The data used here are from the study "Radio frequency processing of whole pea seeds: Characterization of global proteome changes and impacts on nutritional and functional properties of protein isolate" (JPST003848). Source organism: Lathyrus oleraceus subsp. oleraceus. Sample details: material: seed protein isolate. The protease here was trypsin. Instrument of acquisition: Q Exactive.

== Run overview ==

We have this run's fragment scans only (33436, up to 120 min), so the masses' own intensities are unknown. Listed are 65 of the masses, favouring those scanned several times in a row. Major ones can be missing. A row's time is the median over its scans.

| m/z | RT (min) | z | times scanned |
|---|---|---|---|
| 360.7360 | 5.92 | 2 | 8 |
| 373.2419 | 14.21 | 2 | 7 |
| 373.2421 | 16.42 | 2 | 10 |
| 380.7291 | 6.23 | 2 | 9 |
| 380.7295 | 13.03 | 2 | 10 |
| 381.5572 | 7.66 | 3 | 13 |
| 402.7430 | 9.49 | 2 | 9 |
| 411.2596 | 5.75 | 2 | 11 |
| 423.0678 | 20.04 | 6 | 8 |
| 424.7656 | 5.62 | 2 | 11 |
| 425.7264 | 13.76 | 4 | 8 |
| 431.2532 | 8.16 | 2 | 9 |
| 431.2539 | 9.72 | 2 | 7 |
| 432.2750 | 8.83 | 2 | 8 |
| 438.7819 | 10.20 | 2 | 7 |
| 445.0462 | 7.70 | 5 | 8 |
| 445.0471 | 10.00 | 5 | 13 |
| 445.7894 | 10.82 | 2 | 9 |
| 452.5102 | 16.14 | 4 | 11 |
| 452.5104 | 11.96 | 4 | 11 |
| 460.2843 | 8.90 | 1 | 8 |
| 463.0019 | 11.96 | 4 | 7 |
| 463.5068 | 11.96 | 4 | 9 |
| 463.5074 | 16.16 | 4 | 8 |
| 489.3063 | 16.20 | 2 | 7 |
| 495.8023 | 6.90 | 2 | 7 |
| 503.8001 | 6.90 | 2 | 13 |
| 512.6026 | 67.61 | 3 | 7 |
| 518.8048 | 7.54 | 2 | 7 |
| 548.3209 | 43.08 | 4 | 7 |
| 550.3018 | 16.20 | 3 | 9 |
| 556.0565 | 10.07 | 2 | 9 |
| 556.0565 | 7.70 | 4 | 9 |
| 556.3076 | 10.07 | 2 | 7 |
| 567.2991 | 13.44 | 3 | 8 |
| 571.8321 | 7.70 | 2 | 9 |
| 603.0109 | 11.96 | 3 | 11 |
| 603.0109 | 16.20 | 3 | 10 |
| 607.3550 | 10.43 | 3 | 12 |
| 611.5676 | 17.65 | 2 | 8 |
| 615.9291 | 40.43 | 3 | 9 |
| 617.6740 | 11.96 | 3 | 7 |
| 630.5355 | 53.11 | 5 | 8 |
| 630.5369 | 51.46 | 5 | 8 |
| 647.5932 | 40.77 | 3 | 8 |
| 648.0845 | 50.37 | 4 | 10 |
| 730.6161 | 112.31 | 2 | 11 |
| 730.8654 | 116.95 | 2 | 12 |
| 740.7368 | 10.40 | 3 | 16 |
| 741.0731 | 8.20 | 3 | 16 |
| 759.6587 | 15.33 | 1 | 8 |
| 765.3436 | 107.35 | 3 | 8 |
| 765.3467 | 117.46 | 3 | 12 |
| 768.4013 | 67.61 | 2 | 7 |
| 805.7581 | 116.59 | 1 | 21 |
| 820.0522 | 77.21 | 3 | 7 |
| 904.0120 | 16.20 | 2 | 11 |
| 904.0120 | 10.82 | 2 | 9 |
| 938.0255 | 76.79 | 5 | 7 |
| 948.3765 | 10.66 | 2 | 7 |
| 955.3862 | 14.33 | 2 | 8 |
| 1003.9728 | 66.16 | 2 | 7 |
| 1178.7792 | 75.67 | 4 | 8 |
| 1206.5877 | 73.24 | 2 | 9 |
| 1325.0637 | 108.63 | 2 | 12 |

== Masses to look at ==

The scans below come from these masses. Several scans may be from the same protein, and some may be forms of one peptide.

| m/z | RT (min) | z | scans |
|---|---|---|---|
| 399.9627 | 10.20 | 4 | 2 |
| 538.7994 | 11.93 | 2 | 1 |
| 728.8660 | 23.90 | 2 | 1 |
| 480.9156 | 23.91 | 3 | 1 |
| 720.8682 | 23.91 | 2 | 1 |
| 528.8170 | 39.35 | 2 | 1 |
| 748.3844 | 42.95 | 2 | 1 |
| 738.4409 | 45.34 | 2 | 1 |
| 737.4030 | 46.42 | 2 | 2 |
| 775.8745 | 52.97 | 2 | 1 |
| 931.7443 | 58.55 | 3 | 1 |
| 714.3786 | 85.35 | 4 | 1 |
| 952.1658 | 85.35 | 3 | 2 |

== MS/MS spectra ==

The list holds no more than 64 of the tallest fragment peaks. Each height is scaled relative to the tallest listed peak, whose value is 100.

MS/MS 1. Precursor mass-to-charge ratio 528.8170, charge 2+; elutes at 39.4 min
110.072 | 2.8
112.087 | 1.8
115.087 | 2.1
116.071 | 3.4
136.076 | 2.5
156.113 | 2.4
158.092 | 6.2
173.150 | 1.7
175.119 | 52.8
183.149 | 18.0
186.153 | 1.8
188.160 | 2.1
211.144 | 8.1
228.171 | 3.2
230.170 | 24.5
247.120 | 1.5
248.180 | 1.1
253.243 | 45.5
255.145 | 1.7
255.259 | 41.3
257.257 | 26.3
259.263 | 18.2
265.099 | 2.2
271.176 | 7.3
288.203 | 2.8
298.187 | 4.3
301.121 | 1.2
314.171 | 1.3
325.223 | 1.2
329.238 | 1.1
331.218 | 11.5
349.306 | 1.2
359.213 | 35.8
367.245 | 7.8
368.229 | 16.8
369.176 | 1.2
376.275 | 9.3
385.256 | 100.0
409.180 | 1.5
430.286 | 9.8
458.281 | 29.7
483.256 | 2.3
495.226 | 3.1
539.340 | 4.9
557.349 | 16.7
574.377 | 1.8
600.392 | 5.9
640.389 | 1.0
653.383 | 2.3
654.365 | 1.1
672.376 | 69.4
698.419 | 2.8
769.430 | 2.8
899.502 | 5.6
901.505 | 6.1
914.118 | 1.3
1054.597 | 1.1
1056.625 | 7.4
ID: [TMT6plex]-EVVDPIR (99%)
Interpreted peaks: 385.256: y3; 672.376: b4; 175.119: y1; 359.213: b1; 458.281: b2; 230.170: tag ion; 183.149: int(PI-CO); 368.229: y3-NH3; 557.349: b3; 331.218: a1; 430.286: a2; 211.144: int(PI); 367.245: y3-H2O; 1056.625: p; 271.176: y2-NH3; 158.092: y1-NH3; 539.340: b3-H2O; 769.430: b5; 288.203: y2; 698.419: y6; 483.256: y4-NH3; 112.087: immonium R-NH3; 314.171: int(VVD); 654.365: b4-H2O

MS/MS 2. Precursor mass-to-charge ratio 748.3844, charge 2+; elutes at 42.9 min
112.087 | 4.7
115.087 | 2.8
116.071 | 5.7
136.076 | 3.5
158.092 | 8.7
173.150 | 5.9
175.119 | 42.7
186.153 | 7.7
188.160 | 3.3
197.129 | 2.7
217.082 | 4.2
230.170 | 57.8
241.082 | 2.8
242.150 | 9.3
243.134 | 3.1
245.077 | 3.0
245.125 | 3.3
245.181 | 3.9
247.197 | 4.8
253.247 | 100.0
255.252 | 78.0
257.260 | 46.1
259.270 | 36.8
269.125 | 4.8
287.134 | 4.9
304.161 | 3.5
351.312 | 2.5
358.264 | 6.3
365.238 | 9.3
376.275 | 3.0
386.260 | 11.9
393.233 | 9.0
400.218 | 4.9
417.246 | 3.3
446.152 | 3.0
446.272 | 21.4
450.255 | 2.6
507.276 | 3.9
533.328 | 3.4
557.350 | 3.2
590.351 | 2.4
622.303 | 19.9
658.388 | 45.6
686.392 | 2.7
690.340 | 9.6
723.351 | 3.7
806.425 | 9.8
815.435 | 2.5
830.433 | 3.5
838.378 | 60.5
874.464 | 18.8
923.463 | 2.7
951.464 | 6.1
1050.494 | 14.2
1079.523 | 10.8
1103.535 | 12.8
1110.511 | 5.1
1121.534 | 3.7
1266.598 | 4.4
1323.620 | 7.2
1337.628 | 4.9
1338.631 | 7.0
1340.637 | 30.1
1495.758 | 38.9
ID: [TMT6plex]-YGGDTDLQLER (99%)
Interpreted peaks: 838.378: b6; 230.170: tag ion; 658.388: y5; 175.119: y1; 1495.758: p; 622.303: b4; 874.464: y7; 1103.535: y10; 1079.523: b8; 365.238: a1; 393.233: b1; 158.092: y1-NH3; 951.464: b7; 287.134: y2-NH3; 400.218: y3-NH3; 112.087: immonium R-NH3; 507.276: b3; 723.351: b5; 136.076: immonium Y; 304.161: y2; 417.246: y3; 923.463: a7; 450.255: b2

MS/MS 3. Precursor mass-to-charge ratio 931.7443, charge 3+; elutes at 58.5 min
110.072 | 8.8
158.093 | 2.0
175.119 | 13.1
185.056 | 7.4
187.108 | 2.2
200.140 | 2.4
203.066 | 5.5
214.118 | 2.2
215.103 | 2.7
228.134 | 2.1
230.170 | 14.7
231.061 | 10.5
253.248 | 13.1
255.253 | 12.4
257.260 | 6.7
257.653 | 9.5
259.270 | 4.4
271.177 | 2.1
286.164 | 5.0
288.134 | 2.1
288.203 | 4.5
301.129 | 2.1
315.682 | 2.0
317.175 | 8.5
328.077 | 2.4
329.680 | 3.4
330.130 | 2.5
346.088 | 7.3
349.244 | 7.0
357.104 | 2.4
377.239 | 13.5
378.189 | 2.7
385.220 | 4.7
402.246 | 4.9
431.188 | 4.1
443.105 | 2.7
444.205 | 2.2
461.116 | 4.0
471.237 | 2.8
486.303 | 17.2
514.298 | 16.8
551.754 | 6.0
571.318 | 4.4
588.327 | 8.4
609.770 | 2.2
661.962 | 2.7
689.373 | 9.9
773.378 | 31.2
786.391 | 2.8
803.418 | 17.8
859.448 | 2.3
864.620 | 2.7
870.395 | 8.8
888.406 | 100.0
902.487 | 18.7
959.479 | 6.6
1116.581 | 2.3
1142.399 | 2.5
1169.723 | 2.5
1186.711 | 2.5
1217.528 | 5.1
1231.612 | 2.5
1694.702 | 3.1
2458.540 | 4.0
ID: [TMT6plex]-FHGSDDVDDDDDDDVVNTWNLR (99%)
Interpreted peaks: 888.406: b6; 773.378: b5; 902.487: y7; 803.418: y6; 486.303: a2; 514.298: b2; 230.170: tag ion; 377.239: b1; 175.119: y1; 231.061: int(DD); 689.373: y5; 257.653: b2++; 110.072: immonium H; 870.395: b6-H2O; 588.327: y4; 185.056: int(SD-H2O); 346.088: int(DDD); 349.244: a1; 551.754: b8++; 203.066: int(SD); 1217.528: b9; 286.164: b3++; 402.246: y3; 385.220: y3-NH3; 288.203: y2; 571.318: b3; 461.116: int(DDDD); 329.680: b4++; 786.391: y6-NH3; 215.103: int(DV); 378.189: b5-H2O++; 330.130: int(DDV); 1231.612: y10; 200.140: int(NL-CO); 1116.581: y9; 187.108: int(DV-CO); 214.118: int(VN); 271.177: y2-NH3; 228.134: int(NL); 301.129: int(WN); 288.134: int(TW); 158.093: y1-NH3

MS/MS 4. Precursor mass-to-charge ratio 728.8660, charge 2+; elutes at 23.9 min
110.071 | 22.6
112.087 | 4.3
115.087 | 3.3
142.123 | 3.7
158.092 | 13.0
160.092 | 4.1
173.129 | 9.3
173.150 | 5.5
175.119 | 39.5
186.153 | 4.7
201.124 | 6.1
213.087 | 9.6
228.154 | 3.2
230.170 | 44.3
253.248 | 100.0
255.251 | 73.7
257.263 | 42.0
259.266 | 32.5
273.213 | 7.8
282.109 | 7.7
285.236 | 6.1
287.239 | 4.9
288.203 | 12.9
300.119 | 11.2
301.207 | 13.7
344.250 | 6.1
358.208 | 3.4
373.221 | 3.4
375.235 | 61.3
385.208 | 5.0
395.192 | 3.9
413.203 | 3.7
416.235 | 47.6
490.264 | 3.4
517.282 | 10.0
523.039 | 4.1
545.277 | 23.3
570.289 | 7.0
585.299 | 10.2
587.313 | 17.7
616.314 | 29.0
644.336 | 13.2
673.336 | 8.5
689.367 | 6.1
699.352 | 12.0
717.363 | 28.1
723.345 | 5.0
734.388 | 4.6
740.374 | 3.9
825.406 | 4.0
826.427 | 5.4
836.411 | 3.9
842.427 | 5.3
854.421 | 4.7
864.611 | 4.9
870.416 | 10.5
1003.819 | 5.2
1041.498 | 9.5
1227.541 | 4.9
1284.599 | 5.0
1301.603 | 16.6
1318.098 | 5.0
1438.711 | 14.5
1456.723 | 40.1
ID: [TMT6plex]-ADEATH[Oxidation]PDSLR (70%) / something unlisted (30%)
Interpreted peaks: 375.235: y3; 416.235: b2; 230.170: tag ion; 1456.723: p; 175.119: y1; 616.314: b4; 717.363: b5; 545.277: b3; 110.071: immonium H; 587.313: y5; 301.207: b1; 158.092: y1-NH3; 288.203: y2; 699.352: b5-H2O; 300.119: int(PDS); 870.416: b6; 517.282: a3; 213.087: int(PD); 1041.498: y9; 173.129: int(SL-CO); 273.213: a1; 282.109: int(PDS-H2O); 570.289: y5-NH3; 689.367: a5; 201.124: int(SL); 842.427: a6; 723.345: y6-NH3; 112.087: immonium R-NH3; 740.374: y6; 413.203: int(PDSL); 490.264: y4; 358.208: y3-NH3

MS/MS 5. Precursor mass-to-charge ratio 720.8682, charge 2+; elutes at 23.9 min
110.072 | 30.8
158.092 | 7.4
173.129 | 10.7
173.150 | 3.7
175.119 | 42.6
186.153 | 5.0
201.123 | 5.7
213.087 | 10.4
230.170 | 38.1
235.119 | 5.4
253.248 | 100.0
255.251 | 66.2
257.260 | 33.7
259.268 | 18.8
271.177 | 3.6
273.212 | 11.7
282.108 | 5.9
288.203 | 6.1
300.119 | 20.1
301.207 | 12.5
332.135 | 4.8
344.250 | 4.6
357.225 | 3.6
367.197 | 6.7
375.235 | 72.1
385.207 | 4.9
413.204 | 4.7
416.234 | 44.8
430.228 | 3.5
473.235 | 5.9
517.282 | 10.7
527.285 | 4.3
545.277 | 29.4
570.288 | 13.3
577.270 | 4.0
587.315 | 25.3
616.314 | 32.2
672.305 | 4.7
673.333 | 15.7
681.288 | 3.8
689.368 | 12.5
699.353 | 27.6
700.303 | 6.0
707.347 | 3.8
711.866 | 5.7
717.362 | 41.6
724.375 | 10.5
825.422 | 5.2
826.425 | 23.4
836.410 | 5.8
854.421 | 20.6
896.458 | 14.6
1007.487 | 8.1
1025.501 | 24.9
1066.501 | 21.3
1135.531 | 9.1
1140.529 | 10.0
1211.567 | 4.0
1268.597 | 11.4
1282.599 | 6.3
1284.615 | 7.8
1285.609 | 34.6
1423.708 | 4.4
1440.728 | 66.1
ID: [TMT6plex]-ADEATHPDSLR (99%)
Interpreted peaks: 375.235: y3; 1440.728: p; 416.234: b2; 175.119: y1; 717.362: b5; 230.170: tag ion; 616.314: b4; 110.072: immonium H; 545.277: b3; 699.353: b5-H2O; 587.315: y5; 1025.501: y9; 826.425: a6; 1066.501: b8; 854.421: b6; 300.119: int(PDS); 896.458: y8; 570.288: y5-NH3; 301.207: b1; 689.368: a5; 273.212: a1; 517.282: a3; 173.129: int(SL-CO); 724.375: y6; 213.087: int(PD); 1140.529: y10; 1135.531: b9-H2O; 1007.487: y9-H2O; 158.092: y1-NH3; 288.203: y2; 282.108: int(PDS-H2O); 473.235: y4-NH3; 836.410: b6-H2O; 201.123: int(SL); 711.866: p-H2O++; 235.119: int(HP); 825.422: y7; 413.204: int(PDSL); 577.270: b9++; 707.347: y6-NH3; 271.177: y2-NH3; 357.225: y3-H2O

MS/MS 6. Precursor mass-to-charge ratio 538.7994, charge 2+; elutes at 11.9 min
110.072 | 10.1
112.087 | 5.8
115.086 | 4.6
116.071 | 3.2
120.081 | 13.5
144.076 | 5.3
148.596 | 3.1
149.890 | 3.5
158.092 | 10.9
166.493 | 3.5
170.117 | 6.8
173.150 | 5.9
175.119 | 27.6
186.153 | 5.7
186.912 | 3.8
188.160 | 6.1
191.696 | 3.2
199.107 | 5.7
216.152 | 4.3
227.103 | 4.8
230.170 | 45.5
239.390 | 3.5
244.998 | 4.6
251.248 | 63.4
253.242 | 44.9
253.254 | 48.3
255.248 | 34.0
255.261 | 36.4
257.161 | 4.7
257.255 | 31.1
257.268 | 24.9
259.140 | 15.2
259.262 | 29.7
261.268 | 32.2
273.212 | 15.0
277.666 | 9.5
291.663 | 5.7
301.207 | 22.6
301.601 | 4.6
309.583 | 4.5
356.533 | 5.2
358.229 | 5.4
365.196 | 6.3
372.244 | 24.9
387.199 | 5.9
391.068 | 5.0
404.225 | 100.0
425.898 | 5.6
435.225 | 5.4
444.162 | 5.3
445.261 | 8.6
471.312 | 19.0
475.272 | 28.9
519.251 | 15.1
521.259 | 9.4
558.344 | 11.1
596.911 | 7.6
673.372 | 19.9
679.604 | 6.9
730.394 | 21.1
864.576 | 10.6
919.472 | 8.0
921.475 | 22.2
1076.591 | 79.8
ID: [TMT6plex]-AAVSN[Deamidated]GATR (99%)
Interpreted peaks: 404.225: y4; 1076.591: p; 230.170: tag ion; 175.119: y1; 372.244: b2; 301.207: b1; 730.394: b6; 673.372: b5; 471.312: b3; 259.140: y2-NH3; 519.251: y5; 273.212: a1; 558.344: b4; 158.092: y1-NH3; 387.199: y4-NH3; 112.087: immonium R-NH3

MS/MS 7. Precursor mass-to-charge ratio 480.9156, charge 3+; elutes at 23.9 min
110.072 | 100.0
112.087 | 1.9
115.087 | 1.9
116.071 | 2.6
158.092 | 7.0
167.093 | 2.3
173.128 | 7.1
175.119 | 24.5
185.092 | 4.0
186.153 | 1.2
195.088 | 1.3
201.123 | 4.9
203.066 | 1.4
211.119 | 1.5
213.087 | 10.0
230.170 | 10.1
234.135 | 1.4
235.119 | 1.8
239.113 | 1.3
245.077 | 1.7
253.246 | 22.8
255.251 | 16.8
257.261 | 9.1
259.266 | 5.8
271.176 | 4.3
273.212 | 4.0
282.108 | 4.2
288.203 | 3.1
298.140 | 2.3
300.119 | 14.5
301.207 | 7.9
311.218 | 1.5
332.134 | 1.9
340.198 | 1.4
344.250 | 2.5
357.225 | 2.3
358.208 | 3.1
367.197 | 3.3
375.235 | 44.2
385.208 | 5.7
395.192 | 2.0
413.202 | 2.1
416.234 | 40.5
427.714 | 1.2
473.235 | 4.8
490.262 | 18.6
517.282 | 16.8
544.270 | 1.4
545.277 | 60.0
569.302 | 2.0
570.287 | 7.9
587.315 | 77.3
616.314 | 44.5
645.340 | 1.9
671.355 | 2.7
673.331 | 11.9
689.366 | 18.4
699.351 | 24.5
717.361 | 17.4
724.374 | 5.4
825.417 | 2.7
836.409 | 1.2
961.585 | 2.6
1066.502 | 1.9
Same neutral mass as scan 5, at another charge and at about the same time. Shared peaks include scan 5's b5, b8, y1, y2, y3, y5, y6 and y7.
ID: [TMT6plex]-ADEATHPDSLR (99%)
Interpreted peaks: 110.072: immonium H; 587.315: y5; 545.277: b3; 616.314: b4; 375.235: y3; 416.234: b2; 175.119: y1; 699.351: b5-H2O; 490.262: y4; 689.366: a5; 717.361: b5; 517.282: a3; 300.119: int(PDS); 230.170: tag ion; 213.087: int(PD); 301.207: b1; 570.287: y5-NH3; 173.128: int(SL-CO); 158.092: y1-NH3; 724.374: y6; 201.123: int(SL); 473.235: y4-NH3; 271.176: y2-NH3; 282.108: int(PDS-H2O); 185.092: int(PD-CO); 273.212: a1; 288.203: y2; 358.208: y3-NH3; 825.417: y7; 357.225: y3-H2O; 413.202: int(PDSL); 569.302: y5-H2O; 112.087: immonium R-NH3; 1066.502: b8; 235.119: int(HP); 245.077: int(DE); 211.119: int(TH-CO); 203.066: int(DS); 239.113: int(TH); 836.409: b6-H2O; 427.714: b6++

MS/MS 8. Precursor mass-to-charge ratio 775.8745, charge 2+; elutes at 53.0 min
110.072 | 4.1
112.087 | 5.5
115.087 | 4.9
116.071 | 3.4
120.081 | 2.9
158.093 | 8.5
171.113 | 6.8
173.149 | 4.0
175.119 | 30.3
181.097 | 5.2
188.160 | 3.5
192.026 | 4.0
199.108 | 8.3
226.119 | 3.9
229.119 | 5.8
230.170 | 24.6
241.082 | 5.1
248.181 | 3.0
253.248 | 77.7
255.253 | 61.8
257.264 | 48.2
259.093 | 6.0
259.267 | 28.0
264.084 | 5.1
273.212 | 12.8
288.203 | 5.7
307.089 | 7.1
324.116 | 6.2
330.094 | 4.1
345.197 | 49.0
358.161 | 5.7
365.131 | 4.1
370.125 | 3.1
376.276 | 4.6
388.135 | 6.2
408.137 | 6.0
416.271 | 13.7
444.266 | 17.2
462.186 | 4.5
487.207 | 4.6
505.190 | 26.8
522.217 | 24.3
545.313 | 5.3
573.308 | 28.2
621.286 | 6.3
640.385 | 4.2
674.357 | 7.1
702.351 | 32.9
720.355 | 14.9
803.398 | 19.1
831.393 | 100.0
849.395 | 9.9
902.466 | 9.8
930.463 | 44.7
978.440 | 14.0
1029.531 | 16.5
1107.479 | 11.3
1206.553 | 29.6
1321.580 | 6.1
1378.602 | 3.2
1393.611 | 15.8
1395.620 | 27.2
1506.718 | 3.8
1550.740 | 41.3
ID: [+229.1629]-DVEEEVVPTC[+45.9877]R (90%)
Interpreted peaks: 831.393: b5; 345.197: b1; 930.463: b6; 1550.740: p; 702.351: b4; 175.119: y1; 1206.553: y10; 573.308: b3; 505.190: y4-NH3; 230.170: tag ion; 522.217: y4; 803.398: a5; 444.266: b2; 1029.531: b7; 720.355: y6; 978.440: y8; 416.271: a2; 1107.479: y9; 849.395: y7; 902.466: a6; 158.093: y1-NH3; 199.108: int(PT); 674.357: a4; 307.089: y2-NH3; 171.113: int(PT-CO); 621.286: y5; 388.135: int(EEE); 324.116: y2; 259.093: int(EE); 408.137: y3-NH3; 229.119: int(VE); 358.161: int(VEE); 112.087: immonium R-NH3; 545.313: a3; 181.097: int(PT-H2O); 241.082: int(EE-H2O); 487.207: int(VEEE); 370.125: int(EEE-H2O)

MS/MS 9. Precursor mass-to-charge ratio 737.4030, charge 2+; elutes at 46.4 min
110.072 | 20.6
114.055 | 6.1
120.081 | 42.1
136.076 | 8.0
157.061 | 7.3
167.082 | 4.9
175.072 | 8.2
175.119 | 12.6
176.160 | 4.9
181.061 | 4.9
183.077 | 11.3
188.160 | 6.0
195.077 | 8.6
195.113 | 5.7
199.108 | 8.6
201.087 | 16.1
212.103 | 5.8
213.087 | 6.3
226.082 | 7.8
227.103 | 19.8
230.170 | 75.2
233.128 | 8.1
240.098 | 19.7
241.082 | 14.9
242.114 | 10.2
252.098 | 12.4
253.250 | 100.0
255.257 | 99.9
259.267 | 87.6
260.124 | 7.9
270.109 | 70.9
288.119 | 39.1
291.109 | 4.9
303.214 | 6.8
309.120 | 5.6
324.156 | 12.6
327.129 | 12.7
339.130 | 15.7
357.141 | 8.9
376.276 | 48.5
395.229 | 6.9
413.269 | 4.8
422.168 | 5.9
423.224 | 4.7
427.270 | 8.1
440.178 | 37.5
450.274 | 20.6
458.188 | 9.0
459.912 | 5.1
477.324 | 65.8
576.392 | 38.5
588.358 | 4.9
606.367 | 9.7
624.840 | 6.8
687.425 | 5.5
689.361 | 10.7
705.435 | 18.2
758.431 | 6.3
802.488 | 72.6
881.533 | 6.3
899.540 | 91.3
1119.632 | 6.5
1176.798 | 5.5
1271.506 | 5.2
ID: [Acetyl]-ASSSTVPPEVTK[TMT6plex] (99%)
Interpreted peaks: 899.540: y6; 230.170: tag ion; 802.488: y5; 270.109: b3-H2O; 477.324: y2; 376.276: y1; 288.119: b3; 576.392: y3; 450.274: y6++; 227.103: int(PE); 705.435: y4; 201.087: b2; 324.156: int(PPE); 183.077: b2-H2O; 458.188: b5-H2O; 357.141: b4-H2O; 199.108: int(PE-CO); 175.072: int(SS); 260.124: a3; 157.061: int(SS-H2O); 395.229: int(TVPP); 881.533: y6-H2O; 114.055: b1; 195.113: int(PP); 687.425: y4-H2O; 423.224: int(VPPE)

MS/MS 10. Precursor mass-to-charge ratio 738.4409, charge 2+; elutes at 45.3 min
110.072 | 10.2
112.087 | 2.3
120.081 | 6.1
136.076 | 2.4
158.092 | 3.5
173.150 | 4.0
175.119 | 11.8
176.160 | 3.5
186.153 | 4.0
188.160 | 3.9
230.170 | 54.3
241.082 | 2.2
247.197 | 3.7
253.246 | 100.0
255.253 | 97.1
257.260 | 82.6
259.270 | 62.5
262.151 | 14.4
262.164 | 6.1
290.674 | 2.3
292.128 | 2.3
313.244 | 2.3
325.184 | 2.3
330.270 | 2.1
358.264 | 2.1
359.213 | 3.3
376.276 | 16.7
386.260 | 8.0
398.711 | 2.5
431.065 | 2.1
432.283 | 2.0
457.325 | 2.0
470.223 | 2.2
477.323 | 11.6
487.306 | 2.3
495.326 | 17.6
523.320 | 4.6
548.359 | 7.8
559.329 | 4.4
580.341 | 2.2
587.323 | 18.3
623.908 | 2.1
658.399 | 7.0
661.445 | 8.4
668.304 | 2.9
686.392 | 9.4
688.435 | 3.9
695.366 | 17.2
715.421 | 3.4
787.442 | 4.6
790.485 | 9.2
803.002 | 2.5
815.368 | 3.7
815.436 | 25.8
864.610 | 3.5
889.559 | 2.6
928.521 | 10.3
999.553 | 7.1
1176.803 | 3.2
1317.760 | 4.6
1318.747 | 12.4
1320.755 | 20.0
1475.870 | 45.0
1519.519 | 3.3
ID: [TMT6plex]-EK[Succinyl]VELATK[TMT6plex] (90%)
Interpreted peaks: 230.170: tag ion; 1475.870: p; 815.436: b4; 587.323: b2; 376.276: y1; 477.323: y2; 928.521: b5; 686.392: b3; 790.485: y5; 661.445: y4; 548.359: y3; 999.553: b6; 658.399: a3; 787.442: a4; 559.329: y7++; 359.213: b1; 889.559: y6; 358.264: y1-H2O

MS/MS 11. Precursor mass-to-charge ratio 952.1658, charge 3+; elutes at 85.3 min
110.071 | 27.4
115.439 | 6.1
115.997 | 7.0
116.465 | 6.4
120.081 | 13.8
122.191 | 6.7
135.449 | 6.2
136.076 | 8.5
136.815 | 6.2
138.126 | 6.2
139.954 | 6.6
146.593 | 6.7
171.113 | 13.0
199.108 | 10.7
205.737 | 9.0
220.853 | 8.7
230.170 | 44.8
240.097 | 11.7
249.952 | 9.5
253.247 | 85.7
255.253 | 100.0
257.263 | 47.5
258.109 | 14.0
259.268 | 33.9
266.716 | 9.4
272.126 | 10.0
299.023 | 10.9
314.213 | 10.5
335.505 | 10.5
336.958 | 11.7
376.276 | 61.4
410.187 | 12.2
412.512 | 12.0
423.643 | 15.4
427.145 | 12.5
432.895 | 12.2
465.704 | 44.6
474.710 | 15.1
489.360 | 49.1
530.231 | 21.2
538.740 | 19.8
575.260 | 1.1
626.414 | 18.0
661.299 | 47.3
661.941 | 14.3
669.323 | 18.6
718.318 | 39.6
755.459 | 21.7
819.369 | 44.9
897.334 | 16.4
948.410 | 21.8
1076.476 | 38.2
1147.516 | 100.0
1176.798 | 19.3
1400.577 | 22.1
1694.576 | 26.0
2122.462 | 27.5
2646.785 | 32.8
ID: [TMT6plex]-DSNDGTEQALVAELNALEEHLK[TMT6plex] (90%)
Interpreted peaks: 1147.516: b9; 376.276: y1; 489.360: y2; 661.299: b4; 819.369: b6; 230.170: tag ion; 718.318: b5; 1076.476: b8; 110.071: immonium H; 948.410: b7; 755.459: y4; 626.414: y3

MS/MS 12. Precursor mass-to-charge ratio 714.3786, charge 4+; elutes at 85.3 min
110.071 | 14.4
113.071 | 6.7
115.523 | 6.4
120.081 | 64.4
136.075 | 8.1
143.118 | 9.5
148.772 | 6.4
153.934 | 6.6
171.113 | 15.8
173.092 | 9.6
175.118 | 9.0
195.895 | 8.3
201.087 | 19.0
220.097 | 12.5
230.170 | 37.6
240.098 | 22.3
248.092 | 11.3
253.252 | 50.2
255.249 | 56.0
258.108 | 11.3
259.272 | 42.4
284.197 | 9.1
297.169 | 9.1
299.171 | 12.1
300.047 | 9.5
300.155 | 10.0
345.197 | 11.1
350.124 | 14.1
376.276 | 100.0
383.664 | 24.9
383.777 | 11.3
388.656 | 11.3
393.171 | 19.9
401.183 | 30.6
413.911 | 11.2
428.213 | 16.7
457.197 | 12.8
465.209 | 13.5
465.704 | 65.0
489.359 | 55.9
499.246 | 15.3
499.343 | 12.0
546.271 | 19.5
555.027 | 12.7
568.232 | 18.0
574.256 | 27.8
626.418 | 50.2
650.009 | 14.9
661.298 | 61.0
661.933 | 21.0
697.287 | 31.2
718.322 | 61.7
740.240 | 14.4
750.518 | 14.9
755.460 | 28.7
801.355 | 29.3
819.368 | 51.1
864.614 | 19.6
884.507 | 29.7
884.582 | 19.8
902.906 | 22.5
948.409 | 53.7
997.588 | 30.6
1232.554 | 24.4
Same neutral mass as scan 11, at another charge and at about the same time. The peaks in common include scan 11's b4, b5, b6, b7, y1, y2, y3 and y4.
ID: [TMT6plex]-DSNDGTEQALVAELNALEEHLK[TMT6plex] (99%)
Interpreted peaks: 376.276: y1; 718.322: b5; 661.298: b4; 489.359: y2; 948.409: b7; 819.368: b6; 626.418: y3; 230.170: tag ion; 997.588: y6; 884.507: y5; 801.355: b6-H2O; 755.460: y4; 546.271: b3; 428.213: int(AELN); 110.071: immonium H; 299.171: int(LNA); 345.197: b1; 300.155: int(VAE); 284.197: int(ALV)

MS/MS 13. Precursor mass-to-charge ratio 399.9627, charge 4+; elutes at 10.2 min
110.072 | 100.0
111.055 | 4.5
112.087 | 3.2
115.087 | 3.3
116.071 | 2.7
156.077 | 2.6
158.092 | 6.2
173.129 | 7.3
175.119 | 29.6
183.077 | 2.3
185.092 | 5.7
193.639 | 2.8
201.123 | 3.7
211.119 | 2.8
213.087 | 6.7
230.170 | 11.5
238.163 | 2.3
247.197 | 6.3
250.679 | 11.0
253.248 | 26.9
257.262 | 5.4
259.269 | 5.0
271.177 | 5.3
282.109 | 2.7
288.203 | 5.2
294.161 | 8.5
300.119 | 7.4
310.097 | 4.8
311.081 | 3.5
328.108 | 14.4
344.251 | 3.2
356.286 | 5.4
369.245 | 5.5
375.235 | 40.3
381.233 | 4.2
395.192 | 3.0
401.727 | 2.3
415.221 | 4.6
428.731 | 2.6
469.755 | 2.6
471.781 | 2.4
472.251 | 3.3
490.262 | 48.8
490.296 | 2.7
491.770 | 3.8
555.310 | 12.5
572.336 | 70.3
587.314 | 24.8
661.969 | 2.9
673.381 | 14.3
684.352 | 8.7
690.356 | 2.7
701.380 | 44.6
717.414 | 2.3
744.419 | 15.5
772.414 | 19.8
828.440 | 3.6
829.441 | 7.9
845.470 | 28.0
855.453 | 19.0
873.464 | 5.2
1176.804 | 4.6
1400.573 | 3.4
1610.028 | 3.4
Against scan 7, the neutral mass is about 156.10 Da heavier. Shared peaks include scan 7's y1, y2, y3, y4 and y5. Moved by the same mass: scan 7's b2 to 572.336 (b3 here), b3 to 701.380 (b4 here), b4 to 772.414 (b5 here), b5 to 873.464 (b6 here).
ID: [TMT6plex]-RADEATHPDSLR (99%)
Interpreted peaks: 110.072: immonium H; 572.336: b3; 490.262: y4; 701.380: b4; 375.235: y3; 175.119: y1; 845.470: a6; 587.314: y5; 772.414: b5; 855.453: b6-H2O; 744.419: a5; 673.381: a4; 555.310: b3-NH3; 230.170: tag ion; 684.352: b4-NH3; 294.161: y5++; 300.119: int(PDS); 173.129: int(SL-CO); 213.087: int(PD); 158.092: y1-NH3; 185.092: int(PD-CO); 271.177: y2-NH3; 288.203: y2; 873.464: b6; 201.123: int(SL); 472.251: y4-H2O; 112.087: immonium R-NH3; 193.639: b1++; 282.109: int(PDS-H2O)

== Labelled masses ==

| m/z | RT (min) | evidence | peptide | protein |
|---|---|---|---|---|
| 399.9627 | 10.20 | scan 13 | [TMT6plex]-RADEATHPDSLR | Probable aquaporin TIP-type (A0A9D5GXV7) |
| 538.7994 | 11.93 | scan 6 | [TMT6plex]-AAVSN[Deamidated]GATR | Fe2OG dioxygenase domain-containing protein (A0A9D4VLA9) |
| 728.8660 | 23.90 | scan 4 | [TMT6plex]-ADEATH[Oxidation]PDSLR (uncertain) | Probable aquaporin TIP-type (A0A9D5GXV7), if the peptide is right |
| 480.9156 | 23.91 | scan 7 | [TMT6plex]-ADEATHPDSLR | Probable aquaporin TIP-type (A0A9D5GXV7) |
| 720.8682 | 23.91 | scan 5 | [TMT6plex]-ADEATHPDSLR | Probable aquaporin TIP-type (A0A9D5GXV7) |
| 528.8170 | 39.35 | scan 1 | [TMT6plex]-EVVDPIR | Fe2OG dioxygenase domain-containing protein (A0A9D4VLA9) |
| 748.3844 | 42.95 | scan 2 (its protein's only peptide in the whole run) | [TMT6plex]-YGGDTDLQLER | TUBB2 (rests on one peptide) |
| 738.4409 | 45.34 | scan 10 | [TMT6plex]-EK[Succinyl]VELATK[TMT6plex] | NADP-dependent oxidoreductase domain-containing protein (A0A9D5B148) |
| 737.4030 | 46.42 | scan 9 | [Acetyl]-ASSSTVPPEVTK[TMT6plex] | Fe2OG dioxygenase domain-containing protein (A0A9D4VLA9) |
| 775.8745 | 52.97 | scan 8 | [+229.1629]-DVEEEVVPTC[+45.9877]R | NADP-dependent oxidoreductase domain-containing protein (A0A9D5B148) |
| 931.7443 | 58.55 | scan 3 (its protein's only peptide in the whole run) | [TMT6plex]-FHGSDDVDDDDDDDVVNTWNLR | Transportin-1 (A0A9D4WHM3) (rests on one peptide) |
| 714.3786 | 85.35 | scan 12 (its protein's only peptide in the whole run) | [TMT6plex]-DSNDGTEQALVAELNALEEHLK[TMT6plex] | Glutathione S-transferase dhar2 (A0A9D5ADR7) (rests on one peptide) |
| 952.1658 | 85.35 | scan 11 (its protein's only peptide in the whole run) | [TMT6plex]-DSNDGTEQALVAELNALEEHLK[TMT6plex] | Glutathione S-transferase dhar2 (A0A9D5ADR7) (rests on one peptide) |

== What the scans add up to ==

- Scans 1, 6 and 9: 3 peptides of Fe2OG dioxygenase domain-containing protein (KIW84_072556, A0A9D4VLA9). These scans cover residues 2-13, 133-139 and 299-307 of its 366 residues.
- Scans 5, 7 and 13: 2 peptides of Probable aquaporin TIP-type (KIW84_013311, A0A9D5GXV7). These scans cover residues 10-21 of its 255 residues. Scan 4 may belong here too.
- Scans 8 and 10: 2 peptides of NADP-dependent oxidoreductase domain-containing protein (KIW84_035721, A0A9D5B148). These scans cover residues 158-165 and 266-276 of its 420 residues.